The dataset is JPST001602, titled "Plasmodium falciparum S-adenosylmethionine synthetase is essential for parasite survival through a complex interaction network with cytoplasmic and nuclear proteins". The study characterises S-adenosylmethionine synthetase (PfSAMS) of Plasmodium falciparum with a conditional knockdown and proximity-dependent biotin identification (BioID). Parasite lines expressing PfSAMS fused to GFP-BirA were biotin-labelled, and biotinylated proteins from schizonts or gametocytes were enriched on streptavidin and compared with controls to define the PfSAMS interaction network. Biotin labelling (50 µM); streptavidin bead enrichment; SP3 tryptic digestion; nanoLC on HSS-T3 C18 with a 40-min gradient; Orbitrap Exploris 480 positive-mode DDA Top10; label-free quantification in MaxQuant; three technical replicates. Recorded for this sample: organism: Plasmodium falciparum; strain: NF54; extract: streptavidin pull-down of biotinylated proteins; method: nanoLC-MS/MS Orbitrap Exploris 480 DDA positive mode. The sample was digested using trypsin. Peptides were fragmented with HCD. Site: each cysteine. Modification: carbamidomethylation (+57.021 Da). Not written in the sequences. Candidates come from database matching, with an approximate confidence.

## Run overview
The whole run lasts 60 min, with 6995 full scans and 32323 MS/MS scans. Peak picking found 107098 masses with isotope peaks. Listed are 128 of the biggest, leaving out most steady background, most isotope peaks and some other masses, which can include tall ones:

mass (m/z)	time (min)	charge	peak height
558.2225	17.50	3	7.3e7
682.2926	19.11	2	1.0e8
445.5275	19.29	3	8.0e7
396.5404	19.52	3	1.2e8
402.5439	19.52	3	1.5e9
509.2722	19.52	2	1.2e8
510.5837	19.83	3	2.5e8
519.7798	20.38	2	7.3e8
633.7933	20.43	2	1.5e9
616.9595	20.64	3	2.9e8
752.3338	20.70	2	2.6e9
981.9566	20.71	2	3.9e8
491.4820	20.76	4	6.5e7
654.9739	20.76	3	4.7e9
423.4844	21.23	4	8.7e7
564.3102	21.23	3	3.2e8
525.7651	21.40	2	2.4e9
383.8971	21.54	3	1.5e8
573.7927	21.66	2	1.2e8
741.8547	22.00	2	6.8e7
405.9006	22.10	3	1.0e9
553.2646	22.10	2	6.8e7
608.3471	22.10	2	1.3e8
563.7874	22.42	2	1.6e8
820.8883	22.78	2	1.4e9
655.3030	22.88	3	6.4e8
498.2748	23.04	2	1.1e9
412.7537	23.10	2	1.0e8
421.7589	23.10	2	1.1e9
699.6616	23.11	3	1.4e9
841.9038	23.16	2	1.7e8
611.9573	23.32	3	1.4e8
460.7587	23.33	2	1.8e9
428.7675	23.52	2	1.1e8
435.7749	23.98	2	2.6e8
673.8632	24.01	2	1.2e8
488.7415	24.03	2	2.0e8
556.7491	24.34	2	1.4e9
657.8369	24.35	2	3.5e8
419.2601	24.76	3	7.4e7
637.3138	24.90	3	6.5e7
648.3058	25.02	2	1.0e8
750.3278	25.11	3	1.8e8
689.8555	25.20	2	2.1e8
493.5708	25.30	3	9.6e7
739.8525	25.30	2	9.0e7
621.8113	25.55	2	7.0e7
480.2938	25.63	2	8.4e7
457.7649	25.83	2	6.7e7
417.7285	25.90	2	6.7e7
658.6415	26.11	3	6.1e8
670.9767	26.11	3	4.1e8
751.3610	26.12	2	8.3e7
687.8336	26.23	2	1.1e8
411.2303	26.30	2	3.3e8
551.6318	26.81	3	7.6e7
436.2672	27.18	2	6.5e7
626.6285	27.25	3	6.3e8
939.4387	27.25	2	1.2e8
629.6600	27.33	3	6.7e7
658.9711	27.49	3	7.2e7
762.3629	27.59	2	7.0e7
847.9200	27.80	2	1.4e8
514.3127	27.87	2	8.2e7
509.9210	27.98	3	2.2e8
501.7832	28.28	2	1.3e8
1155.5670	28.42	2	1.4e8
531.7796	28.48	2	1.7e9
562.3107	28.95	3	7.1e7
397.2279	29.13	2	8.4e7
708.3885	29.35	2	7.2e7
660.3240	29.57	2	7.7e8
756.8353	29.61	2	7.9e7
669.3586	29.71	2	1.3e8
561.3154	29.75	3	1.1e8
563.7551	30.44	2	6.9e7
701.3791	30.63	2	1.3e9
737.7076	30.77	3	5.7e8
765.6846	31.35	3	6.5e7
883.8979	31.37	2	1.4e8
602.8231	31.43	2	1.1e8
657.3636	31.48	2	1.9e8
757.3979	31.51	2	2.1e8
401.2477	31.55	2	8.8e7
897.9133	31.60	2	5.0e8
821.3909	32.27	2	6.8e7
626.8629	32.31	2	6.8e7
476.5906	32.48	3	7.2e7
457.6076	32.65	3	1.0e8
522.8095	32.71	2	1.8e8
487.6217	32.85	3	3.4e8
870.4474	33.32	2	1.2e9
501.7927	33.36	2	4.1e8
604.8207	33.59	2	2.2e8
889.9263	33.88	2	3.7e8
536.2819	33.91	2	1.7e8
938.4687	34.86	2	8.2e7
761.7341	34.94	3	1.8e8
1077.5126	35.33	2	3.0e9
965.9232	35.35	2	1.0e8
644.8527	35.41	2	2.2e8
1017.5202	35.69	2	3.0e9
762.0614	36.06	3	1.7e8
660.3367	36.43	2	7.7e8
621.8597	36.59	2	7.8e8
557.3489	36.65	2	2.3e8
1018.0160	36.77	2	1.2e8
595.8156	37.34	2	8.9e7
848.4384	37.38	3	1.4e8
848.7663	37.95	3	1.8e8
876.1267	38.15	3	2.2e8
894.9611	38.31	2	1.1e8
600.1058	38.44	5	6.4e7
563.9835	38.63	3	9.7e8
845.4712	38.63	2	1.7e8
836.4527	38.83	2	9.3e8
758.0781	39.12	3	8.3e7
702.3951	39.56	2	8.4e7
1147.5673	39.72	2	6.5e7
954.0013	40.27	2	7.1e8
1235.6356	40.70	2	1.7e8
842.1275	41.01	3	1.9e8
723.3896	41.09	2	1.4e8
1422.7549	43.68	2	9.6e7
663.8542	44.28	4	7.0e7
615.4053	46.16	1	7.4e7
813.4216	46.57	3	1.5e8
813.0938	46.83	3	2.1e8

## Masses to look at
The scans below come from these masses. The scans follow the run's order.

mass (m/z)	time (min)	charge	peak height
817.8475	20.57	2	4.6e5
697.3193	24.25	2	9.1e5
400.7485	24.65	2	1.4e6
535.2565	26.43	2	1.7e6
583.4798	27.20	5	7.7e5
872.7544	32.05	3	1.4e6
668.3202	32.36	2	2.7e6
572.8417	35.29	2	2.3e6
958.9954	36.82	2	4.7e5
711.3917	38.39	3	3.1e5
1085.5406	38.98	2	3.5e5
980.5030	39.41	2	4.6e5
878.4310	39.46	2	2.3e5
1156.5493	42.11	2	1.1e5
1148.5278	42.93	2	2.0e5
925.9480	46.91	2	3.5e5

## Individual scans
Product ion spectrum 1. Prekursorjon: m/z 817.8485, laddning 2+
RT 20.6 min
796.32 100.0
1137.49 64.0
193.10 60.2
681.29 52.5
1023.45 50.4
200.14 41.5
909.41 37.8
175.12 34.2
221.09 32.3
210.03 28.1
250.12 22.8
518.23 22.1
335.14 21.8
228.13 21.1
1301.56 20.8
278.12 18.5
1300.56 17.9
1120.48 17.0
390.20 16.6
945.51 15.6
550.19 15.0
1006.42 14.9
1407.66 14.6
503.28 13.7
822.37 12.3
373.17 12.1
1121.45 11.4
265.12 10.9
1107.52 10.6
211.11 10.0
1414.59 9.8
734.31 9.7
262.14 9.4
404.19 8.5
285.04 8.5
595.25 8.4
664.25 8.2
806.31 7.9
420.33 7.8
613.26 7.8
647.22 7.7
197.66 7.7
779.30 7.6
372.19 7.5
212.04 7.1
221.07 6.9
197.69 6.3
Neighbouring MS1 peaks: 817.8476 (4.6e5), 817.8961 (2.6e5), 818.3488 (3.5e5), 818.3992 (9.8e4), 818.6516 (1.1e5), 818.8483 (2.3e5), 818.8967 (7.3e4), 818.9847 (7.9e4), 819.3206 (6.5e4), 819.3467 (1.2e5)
Best hit: GYNYNNIDYNNDR, probability 99%
Labelled peaks:
y1: 175.12
a2: 193.10
internal NI-28: 200.14
b2: 221.09
internal NI: 228.13
internal YN-28: 250.12
internal YN: 278.12
b3: 335.14
y3: 404.19
y4: 518.23
y5: 681.29
y6-17: 779.30
y6: 796.32
y7: 909.41
y8-17: 1006.42
y8: 1023.45
y9-17: 1120.48
y9: 1137.49
y10: 1300.56
y10 isotope: 1301.56
y11: 1414.59

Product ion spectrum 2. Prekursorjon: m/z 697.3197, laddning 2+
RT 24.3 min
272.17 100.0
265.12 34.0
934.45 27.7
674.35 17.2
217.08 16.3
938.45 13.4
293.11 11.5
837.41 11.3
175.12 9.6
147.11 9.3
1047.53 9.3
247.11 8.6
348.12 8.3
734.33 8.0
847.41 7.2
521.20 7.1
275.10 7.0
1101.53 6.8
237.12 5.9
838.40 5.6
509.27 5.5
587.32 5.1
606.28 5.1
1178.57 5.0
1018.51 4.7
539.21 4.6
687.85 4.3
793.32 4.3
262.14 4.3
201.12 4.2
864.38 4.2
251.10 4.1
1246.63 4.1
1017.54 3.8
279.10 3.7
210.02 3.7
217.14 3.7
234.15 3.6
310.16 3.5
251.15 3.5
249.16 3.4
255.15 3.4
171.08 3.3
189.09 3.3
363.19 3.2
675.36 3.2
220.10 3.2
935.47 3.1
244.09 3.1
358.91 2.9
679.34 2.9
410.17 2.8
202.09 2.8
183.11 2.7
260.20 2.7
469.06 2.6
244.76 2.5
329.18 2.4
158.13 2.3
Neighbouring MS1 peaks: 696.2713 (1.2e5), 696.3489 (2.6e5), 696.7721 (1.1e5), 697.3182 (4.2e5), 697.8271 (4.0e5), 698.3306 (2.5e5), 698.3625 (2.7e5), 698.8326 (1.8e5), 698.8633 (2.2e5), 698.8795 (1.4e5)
Best hit: EYYTYSSIDPR, probability 99%
Labelled peaks:
y1: 175.12
internal SI-18: 183.11
internal SI: 201.12
internal YS: 251.10
y2-17: 255.15
a2: 265.12
y2: 272.17
b2-18: 275.10
b2: 293.11
b4-18: 539.21
y5: 587.32
y6: 674.35
y7: 837.41
y8: 938.45
y9: 1101.53
Another precursor seems to contribute: TDMLSLQNEESK, charge 2, m/z 697.83; its peaks: y1 147.11, b2 217.08, y2 234.15, b3 348.12, y3 363.19, y5 606.28, y6 734.33, y7 847.41, y8 934.45, y9 1047.53, y10 1178.57

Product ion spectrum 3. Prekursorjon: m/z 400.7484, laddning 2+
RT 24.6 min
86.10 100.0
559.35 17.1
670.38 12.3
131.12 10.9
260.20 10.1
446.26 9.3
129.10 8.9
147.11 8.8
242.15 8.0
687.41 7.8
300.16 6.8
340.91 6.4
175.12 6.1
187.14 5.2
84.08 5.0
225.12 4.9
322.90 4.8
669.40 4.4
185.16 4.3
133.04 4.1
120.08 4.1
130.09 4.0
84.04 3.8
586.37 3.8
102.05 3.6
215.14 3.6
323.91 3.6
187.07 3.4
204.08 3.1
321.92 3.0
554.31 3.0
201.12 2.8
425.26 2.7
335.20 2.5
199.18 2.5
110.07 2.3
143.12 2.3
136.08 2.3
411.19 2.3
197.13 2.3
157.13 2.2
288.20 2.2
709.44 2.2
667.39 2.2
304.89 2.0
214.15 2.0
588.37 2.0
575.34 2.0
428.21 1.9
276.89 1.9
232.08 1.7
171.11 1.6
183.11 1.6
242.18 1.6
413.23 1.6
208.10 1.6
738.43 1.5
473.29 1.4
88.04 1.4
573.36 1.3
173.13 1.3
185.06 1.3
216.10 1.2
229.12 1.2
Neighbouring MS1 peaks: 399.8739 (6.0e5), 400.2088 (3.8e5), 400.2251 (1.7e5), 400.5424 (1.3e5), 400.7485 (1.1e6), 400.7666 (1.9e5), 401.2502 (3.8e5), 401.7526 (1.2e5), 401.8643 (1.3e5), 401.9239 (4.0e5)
Best hit: IQIGELK, probability 85%
Labelled peaks:
immonium E-18: 84.04
immonium K-17: 84.08
immonium L/I: 86.10
immonium E: 102.05
y1-18: 129.10
y1-17: 130.09
internal IG-28: 143.12
y1: 147.11
internal IG: 171.11
internal GE: 187.07
a2: 214.15
b2-17: 225.12
b2: 242.15
y2: 260.20
internal IGE: 300.16
y6-18(2+): 335.20
internal QIGE: 428.21
y4: 446.26
y5: 559.35
y6-18: 669.40
y6-17: 670.38
y6: 687.41

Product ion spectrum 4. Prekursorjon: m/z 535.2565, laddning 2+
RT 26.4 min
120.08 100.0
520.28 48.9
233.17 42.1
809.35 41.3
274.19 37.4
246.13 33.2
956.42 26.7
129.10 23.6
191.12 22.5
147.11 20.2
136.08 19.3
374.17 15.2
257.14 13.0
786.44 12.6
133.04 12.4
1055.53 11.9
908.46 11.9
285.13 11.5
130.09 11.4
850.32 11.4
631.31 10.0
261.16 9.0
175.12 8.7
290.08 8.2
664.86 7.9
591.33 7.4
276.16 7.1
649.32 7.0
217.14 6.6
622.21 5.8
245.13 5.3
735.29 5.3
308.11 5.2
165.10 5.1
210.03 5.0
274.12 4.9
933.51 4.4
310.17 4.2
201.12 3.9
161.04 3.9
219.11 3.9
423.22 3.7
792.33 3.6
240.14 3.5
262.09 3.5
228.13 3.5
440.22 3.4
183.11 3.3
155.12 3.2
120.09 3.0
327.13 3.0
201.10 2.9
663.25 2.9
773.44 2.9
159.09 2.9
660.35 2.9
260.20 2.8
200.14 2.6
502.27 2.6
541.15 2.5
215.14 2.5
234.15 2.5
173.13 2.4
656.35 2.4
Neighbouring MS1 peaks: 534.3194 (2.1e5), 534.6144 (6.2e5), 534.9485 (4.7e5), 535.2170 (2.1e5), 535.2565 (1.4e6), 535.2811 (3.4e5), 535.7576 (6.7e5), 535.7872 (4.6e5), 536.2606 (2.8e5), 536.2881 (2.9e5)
Best hit: IFCEPFEK, probability 99%
Labelled peaks:
immonium F: 120.08
y1-18: 129.10
y1-17: 130.09
immonium C(cam): 133.04
y1: 147.11
internal PF-28: 217.14
a2: 233.17
internal PF: 245.13
b2: 261.16
internal CE-28: 262.09
internal CE: 290.08
internal FC: 308.11
internal EPF: 374.17
y3: 423.22
y4-18: 502.27
y4: 520.28
y5-18: 631.31
y5: 649.32
y6-17: 792.33
y6: 809.35
y7: 956.42

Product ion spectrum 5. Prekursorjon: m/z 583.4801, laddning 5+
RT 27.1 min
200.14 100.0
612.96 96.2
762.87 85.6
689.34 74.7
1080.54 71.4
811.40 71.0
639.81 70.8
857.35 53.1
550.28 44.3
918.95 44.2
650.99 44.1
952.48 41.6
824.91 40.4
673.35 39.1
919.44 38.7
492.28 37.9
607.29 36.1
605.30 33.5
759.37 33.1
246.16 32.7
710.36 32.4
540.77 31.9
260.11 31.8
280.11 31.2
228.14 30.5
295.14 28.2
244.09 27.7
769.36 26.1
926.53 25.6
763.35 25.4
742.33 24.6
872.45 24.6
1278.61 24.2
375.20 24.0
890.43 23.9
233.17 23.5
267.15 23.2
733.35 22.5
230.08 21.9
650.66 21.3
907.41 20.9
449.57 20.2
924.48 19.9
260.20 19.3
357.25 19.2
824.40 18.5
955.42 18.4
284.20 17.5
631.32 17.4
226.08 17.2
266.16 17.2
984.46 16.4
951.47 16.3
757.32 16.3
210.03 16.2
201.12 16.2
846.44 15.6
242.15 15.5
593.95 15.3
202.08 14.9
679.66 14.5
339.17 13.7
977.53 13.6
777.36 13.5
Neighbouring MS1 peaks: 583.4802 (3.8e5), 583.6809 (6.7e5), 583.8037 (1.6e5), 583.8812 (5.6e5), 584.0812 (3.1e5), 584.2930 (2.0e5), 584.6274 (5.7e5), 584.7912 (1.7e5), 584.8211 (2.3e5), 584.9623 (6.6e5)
Best hit: AIVCFN(deam)GNSLGMSTDHKPHLQTEEAR, probability 80%; AIVCFNGN(deam)SLGMSTDHKPHLQTEEAR, probability 10%
Labelled peaks, taking the likeliest candidate:
y2: 246.16
b3: 284.20
y3: 375.20
y9(2+): 540.77
y14(3+): 550.28
y15(3+): 593.95
y16(3+): 612.96
y17(3+): 650.66
y17(3+) isotope: 650.99
y11(2+): 673.35
y18(3+): 679.66
y6: 733.35
b7: 763.35
y14(2+): 824.91
y7: 846.44
y15(2+): 890.43
y16(2+): 918.95
y9: 1080.54

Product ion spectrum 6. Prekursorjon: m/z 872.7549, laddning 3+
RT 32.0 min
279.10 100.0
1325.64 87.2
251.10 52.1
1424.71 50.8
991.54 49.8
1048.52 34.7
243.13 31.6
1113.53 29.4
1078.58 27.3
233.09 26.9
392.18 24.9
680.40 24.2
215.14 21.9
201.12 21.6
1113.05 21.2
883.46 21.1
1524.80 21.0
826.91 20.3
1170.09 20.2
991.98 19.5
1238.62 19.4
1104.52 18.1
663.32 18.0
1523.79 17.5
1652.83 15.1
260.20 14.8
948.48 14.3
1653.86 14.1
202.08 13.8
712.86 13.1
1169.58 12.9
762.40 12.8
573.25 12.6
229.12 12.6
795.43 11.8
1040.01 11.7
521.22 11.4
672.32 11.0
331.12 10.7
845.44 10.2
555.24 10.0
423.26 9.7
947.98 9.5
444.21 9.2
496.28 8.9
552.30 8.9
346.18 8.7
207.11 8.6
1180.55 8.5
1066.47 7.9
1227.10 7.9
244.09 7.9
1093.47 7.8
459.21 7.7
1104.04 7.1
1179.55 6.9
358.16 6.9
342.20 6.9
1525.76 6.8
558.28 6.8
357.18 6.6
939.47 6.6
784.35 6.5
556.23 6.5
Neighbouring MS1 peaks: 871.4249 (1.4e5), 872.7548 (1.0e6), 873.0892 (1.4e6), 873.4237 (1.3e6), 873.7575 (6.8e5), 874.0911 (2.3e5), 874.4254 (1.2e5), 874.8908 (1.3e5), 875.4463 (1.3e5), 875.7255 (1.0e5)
Best hit: YDLENSELEVVSCSPVDKEYIK, probability 99%
Labelled peaks:
internal DL-28: 201.12
internal NS: 202.08
internal LE-28: 215.14
internal DL: 229.12
internal LE: 243.13
internal EN: 244.09
a2: 251.10
y2: 260.20
b2: 279.10
internal ENS: 331.12
internal LEV: 342.20
internal LEN: 357.18
internal DLE: 358.16
b3: 392.18
y3: 423.26
internal LENS: 444.21
internal SELE: 459.21
y8(2+): 496.28
b4: 521.22
y4: 552.30
y11(2+): 663.32
y5: 680.40
y12(2+): 712.86
y13(2+): 762.40
y6: 795.43
y14(2+): 826.91
y15(2+): 883.46
y16-17(2+): 939.47
y16(2+): 947.98
y16(2+) isotope: 948.48
y8: 991.54
y18-17(2+): 1040.01
y18(2+): 1048.52
y9: 1078.58
b9: 1093.47
y19-18(2+): 1104.04
y19-17(2+): 1104.52
y19(2+): 1113.05
y20(2+): 1169.58
y20(2+) isotope: 1170.09
y21(2+): 1227.10
y10: 1238.62
y11: 1325.64
y12: 1424.71
y13: 1523.79
y13 isotope: 1524.80
y14: 1652.83

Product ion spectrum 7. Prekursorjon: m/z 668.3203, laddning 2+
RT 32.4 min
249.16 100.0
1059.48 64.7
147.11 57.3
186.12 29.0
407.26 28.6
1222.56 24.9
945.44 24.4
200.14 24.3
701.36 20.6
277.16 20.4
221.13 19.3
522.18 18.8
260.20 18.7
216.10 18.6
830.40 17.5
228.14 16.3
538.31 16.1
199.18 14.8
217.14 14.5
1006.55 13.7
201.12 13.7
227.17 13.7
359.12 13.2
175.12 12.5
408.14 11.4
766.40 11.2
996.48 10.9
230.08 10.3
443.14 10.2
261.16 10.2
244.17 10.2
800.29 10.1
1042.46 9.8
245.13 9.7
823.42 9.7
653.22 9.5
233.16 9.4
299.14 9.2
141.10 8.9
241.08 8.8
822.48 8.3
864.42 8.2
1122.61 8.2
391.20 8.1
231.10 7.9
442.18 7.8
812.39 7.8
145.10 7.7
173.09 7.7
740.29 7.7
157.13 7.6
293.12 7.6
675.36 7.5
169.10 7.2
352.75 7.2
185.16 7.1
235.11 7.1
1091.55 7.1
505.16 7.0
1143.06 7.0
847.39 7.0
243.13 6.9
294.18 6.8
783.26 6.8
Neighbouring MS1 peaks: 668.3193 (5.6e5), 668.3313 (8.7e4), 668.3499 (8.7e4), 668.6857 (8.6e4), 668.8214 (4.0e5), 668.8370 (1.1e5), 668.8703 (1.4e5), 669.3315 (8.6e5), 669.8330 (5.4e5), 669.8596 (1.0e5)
Best hit: LYNDEYMFLK, probability 99%
Labelled peaks:
y1: 147.11
internal ND: 230.08
internal FL-28: 233.16
a2: 249.16
y2: 260.20
internal FL: 261.16
b2: 277.16
internal NDE: 359.12
b3: 391.20
y3: 407.26
internal DEY: 408.14
internal YMF: 442.18
internal YNDE: 522.18
y4: 538.31
y5: 701.36
y6-18: 812.39
y6: 830.40
y7: 945.44
y8-17: 1042.46
y8: 1059.48
y9: 1222.56

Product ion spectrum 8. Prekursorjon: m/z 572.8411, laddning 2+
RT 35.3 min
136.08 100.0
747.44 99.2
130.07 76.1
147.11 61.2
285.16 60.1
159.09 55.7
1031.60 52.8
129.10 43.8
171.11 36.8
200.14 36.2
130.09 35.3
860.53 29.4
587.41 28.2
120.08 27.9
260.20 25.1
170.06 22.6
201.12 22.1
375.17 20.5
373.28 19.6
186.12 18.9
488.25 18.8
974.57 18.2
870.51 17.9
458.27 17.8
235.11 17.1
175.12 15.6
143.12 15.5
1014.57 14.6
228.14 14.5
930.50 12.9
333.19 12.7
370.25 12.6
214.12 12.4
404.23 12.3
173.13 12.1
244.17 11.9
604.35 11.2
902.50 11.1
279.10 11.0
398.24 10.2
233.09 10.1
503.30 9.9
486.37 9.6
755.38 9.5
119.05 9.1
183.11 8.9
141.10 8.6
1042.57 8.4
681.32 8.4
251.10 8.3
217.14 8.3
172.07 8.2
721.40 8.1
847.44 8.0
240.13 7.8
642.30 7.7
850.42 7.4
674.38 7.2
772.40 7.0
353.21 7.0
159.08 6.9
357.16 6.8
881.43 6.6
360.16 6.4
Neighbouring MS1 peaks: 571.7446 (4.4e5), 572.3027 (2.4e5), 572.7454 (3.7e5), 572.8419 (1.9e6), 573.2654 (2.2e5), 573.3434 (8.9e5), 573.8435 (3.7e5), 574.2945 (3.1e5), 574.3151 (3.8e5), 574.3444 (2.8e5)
Best hit: LGNICTLLLK, probability 99%
Labelled peaks:
y1-18: 129.10
y1-17: 130.09
a2: 143.12
y1: 147.11
b2: 171.11
internal GN: 172.07
internal NI-28: 200.14
internal NI: 228.14
y2: 260.20
b3: 285.16
internal ICT-18: 357.16
a4: 370.25
y3: 373.28
internal ICT: 375.17
b4: 398.24
y4: 486.37
internal ICTL: 488.25
y5: 587.41
b6-17: 642.30
y6: 747.44
b7-17: 755.38
b7: 772.40
y7: 860.53
y8: 974.57
y9-17: 1014.57
y9: 1031.60

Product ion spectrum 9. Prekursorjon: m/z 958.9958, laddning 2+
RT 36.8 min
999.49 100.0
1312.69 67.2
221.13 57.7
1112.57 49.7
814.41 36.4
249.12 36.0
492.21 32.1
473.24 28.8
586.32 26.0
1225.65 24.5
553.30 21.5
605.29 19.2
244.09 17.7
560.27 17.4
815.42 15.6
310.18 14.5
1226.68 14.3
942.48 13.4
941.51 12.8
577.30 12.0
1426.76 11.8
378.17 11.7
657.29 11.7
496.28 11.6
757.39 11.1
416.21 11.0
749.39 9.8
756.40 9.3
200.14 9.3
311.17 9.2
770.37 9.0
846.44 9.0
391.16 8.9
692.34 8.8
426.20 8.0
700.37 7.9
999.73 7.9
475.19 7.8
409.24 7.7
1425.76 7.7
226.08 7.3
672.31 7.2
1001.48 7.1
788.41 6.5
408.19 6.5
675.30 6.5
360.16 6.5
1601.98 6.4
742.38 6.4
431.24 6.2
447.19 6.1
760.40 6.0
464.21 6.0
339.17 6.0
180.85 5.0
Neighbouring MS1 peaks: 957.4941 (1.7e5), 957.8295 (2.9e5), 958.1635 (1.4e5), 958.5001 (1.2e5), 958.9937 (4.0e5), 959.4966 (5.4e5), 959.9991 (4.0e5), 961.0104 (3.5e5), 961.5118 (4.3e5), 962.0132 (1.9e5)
Best hit: TFENISLIGQGGFGSVYK, probability 99%
Labelled peaks:
a2: 221.13
internal EN-18: 226.08
internal EN: 244.09
b2: 249.12
y2: 310.18
b3-18: 360.16
b3: 378.17
internal FEN: 391.16
y3: 409.24
a4: 464.21
b4-17: 475.19
b4: 492.21
y4: 496.28
y5: 553.30
a5: 577.30
b5: 605.29
b6-17: 675.30
y6: 700.37
y7: 757.39
y8: 814.41
y9: 942.48
y10: 999.49
y11: 1112.57
y12: 1225.65
y13: 1312.69
y14: 1425.76
y14 isotope: 1426.76

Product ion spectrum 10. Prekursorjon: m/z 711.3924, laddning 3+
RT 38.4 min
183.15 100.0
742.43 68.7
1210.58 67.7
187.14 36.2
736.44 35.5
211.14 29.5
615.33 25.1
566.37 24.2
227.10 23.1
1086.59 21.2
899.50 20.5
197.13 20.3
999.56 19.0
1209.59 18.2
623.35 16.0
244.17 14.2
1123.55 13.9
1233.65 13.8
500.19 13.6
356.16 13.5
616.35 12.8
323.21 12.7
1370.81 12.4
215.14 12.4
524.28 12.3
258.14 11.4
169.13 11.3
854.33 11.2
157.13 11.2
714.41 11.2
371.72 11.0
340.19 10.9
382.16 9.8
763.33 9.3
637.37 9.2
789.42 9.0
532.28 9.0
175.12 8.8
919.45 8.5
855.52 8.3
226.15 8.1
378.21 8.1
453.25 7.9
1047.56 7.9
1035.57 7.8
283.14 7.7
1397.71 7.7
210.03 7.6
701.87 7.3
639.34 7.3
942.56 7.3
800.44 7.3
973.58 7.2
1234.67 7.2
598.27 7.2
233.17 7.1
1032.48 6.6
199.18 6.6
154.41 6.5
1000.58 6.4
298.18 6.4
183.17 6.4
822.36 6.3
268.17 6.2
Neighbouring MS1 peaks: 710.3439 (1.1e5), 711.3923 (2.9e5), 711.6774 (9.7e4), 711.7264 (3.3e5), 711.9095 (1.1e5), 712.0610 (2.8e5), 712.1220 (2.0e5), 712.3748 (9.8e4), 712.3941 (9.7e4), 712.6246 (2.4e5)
Best hit: VPIGGQALYFSGSIPLHFTK, probability 99%
Labelled peaks:
a2: 169.13
b2: 197.13
internal GSI: 258.14
internal SIP: 298.18
y6(2+): 371.72
y3-17: 378.21
internal PIGGQA: 524.28
y4: 532.28
b7: 623.35
b8: 736.44
y6: 742.43
y7: 855.52
b9: 899.50
y8: 942.56
y9: 999.56
y10: 1086.59
y11: 1233.65

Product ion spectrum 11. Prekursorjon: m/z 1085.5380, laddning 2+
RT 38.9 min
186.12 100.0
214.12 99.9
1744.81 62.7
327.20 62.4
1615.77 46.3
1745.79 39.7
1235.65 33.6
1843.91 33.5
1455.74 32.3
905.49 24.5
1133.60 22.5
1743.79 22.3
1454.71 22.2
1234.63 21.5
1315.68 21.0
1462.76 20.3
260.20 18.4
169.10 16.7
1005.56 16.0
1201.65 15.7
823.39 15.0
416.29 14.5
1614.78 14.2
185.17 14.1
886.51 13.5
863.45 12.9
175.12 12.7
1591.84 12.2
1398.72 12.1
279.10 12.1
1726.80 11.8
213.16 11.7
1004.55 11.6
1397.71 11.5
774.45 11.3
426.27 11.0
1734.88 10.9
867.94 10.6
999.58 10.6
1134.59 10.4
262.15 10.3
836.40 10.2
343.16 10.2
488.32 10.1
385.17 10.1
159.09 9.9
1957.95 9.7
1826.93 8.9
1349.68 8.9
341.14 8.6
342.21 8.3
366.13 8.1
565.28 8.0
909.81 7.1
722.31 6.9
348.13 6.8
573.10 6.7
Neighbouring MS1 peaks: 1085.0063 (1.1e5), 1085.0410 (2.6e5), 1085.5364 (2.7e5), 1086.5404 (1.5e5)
Best hit: NVMSFEFNSDIQNDIGVIK, probability 90%
Labelled peaks:
a2: 186.12
b2: 214.12
y2: 260.20
internal NDI: 343.16
y4: 416.29
y8: 886.51
y9: 999.58
y11: 1201.65
y12: 1315.68
y13: 1462.76
Another precursor seems to contribute: NVLVECGYTEVMTNALLSR, charge 2, m/z 1085.04; its peaks: y1 175.12, y2 262.15, b3 327.20, b4 426.27, y4 488.32, y7 774.45, y8 905.49, y10 1133.60, y12 1397.71

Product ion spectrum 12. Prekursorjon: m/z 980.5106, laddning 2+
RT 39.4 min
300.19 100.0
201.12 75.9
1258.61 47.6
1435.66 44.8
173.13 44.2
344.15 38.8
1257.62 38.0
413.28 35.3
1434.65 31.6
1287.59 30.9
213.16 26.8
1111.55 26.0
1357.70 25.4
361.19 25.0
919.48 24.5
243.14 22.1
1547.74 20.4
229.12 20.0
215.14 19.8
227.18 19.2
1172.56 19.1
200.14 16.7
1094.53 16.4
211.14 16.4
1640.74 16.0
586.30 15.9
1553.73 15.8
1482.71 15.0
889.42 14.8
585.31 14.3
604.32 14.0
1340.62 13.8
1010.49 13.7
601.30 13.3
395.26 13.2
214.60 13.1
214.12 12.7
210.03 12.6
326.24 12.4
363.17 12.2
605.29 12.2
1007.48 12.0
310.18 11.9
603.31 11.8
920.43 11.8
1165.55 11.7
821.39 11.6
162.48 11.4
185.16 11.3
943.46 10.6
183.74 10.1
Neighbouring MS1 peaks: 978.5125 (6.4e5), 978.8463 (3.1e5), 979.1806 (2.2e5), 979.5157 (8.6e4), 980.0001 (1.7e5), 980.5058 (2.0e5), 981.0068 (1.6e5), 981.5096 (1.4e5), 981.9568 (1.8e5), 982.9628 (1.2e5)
Best hit: SIVLLFDTQNDIQYYK, probability 99%
Labelled peaks:
a2: 173.13
b2: 201.12
b3: 300.19
y2: 310.18
internal IVL: 326.24
b4-18: 395.26
b4: 413.28
y4: 601.30
y7: 943.46
y9: 1172.56
y10: 1287.59
y11: 1434.65
y11 isotope: 1435.66
y12: 1547.74

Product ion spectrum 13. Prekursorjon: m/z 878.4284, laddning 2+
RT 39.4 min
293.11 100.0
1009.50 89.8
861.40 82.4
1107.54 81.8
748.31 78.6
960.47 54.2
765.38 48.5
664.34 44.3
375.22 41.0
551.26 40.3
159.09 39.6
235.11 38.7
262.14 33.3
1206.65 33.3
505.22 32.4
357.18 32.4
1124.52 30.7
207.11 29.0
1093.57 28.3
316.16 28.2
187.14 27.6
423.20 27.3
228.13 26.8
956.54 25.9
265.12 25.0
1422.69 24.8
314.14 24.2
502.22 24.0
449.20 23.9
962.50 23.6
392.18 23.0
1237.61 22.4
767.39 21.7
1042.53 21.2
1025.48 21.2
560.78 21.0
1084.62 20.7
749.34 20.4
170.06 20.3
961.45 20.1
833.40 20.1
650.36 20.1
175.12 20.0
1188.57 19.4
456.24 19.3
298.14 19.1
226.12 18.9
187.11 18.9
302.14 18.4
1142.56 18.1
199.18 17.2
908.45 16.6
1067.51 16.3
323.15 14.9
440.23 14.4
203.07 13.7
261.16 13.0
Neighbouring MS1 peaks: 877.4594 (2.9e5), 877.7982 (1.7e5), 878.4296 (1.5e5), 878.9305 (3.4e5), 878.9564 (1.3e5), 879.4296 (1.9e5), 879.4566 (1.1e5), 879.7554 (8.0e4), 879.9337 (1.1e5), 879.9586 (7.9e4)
Best hit: FSVDSLFVLNENDEK, probability 98%
Labelled peaks:
a2: 207.11
b2: 235.11
b3-18: 316.16
internal LNE: 357.18
b4: 449.20
y4: 505.22
y6: 748.31
y7: 861.40
y8: 960.47
y9: 1107.54
y12: 1422.69

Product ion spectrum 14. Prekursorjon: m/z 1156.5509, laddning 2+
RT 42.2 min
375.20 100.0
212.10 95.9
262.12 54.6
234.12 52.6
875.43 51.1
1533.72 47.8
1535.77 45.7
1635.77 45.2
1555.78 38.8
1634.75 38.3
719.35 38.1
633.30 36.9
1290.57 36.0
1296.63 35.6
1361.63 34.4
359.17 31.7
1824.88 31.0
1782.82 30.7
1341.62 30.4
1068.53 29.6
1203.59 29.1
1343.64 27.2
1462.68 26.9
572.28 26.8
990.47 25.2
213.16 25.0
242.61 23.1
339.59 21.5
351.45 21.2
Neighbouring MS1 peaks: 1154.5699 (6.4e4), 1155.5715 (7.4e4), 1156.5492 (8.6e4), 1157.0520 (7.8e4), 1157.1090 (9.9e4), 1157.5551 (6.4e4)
Best hit: ATFPNFTATASNVDGVFDFYK, probability 90%
Labelled peaks:
internal FPN: 359.17
y4: 572.28
y5: 719.35
y7: 875.43
y8: 990.47
y10: 1203.59
y12-18: 1343.64
y12: 1361.63
y13: 1462.68
y14: 1533.72
y15: 1634.75

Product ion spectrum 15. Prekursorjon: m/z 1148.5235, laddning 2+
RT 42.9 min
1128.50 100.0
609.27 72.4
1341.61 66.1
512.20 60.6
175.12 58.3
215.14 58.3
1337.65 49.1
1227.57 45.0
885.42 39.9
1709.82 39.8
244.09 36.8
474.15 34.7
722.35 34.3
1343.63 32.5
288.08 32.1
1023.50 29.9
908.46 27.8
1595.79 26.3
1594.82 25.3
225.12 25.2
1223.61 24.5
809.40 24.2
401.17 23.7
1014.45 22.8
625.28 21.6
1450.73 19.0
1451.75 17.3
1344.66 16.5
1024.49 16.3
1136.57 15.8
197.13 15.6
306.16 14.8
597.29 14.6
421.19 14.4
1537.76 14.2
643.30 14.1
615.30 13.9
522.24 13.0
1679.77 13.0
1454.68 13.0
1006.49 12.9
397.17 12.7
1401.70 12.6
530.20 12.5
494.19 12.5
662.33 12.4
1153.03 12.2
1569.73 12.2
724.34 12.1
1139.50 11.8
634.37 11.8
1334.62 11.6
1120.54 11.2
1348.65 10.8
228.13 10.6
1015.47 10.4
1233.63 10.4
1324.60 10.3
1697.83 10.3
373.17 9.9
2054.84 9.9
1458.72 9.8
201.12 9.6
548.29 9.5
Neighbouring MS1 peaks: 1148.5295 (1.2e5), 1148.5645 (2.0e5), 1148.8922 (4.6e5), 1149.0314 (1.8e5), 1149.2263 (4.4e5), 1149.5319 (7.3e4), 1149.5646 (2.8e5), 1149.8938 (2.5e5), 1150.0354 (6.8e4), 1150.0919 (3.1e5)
Best hit: NEDDIDGSINSLDVFNEIMR, probability 99%
Labelled peaks:
y1: 175.12
b2: 244.09
y2: 306.16
internal IDGS: 373.17
internal DIDG: 401.17
b4: 474.15
y4: 548.29
y5: 662.33
y6: 809.40
y7: 908.46
y8: 1023.50
y9: 1136.57
y10: 1223.61
y11: 1337.65
y12: 1450.73
y13: 1537.76
y15: 1709.82
Another precursor seems to contribute: ELGDDIVQGLVHLNEDQNLNVNEYISTMDR, charge 3, m/z 1148.56; its peaks: y3 421.19, y4 522.24, y5 609.27, y6 722.35, y7 885.42, y8 1014.45, y9 1128.50, y10 1227.57, y11 1341.61

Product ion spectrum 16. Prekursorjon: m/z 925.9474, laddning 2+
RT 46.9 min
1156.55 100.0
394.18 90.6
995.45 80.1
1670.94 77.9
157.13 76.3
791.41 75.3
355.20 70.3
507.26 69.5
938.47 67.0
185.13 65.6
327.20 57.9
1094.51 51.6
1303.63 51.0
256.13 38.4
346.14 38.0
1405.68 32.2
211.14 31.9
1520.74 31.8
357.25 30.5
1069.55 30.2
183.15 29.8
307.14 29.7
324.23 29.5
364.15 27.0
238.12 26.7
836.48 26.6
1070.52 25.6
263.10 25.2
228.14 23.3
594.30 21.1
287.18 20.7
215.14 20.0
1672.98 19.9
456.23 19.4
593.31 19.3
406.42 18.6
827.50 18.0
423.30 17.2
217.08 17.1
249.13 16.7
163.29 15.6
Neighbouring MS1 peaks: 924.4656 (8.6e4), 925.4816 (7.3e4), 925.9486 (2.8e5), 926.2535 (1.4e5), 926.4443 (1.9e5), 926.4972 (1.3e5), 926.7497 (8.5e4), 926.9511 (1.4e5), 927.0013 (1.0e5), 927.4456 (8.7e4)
Best hit: ALFDTFSMFGNILSCK, probability 99%
Labelled peaks:
a2: 157.13
b2: 185.13
y2: 307.14
internal FDT-18: 346.14
internal FDT: 364.15
y3: 394.18
y4: 507.26
y7: 791.41
y8: 938.47
y10: 1156.55
y11: 1303.63
Another precursor seems to contribute: HLDNLSEADVLELNIPTGVPLVYELDENLKPIK, charge 4, m/z 926.00; its peaks: y3 357.25, b9 995.45, b10 1094.51, y14 1670.94

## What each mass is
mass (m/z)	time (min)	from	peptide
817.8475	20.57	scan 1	GYNYNNIDYNNDR
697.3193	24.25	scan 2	EYYTYSSIDPR
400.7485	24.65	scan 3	IQIGELK
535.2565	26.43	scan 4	IFCEPFEK
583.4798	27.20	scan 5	AIVCFN(deam)GNSLGMSTDHKPHLQTEEAR (uncertain)
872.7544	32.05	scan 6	YDLENSELEVVSCSPVDKEYIK
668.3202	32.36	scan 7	LYNDEYMFLK
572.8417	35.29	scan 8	LGNICTLLLK
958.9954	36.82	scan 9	TFENISLIGQGGFGSVYK
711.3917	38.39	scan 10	VPIGGQALYFSGSIPLHFTK
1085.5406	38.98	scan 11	NVMSFEFNSDIQNDIGVIK
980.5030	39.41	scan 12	SIVLLFDTQNDIQYYK
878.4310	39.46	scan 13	FSVDSLFVLNENDEK
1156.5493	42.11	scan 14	ATFPNFTATASNVDGVFDFYK
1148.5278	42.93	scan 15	NEDDIDGSINSLDVFNEIMR
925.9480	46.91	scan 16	ALFDTFSMFGNILSCK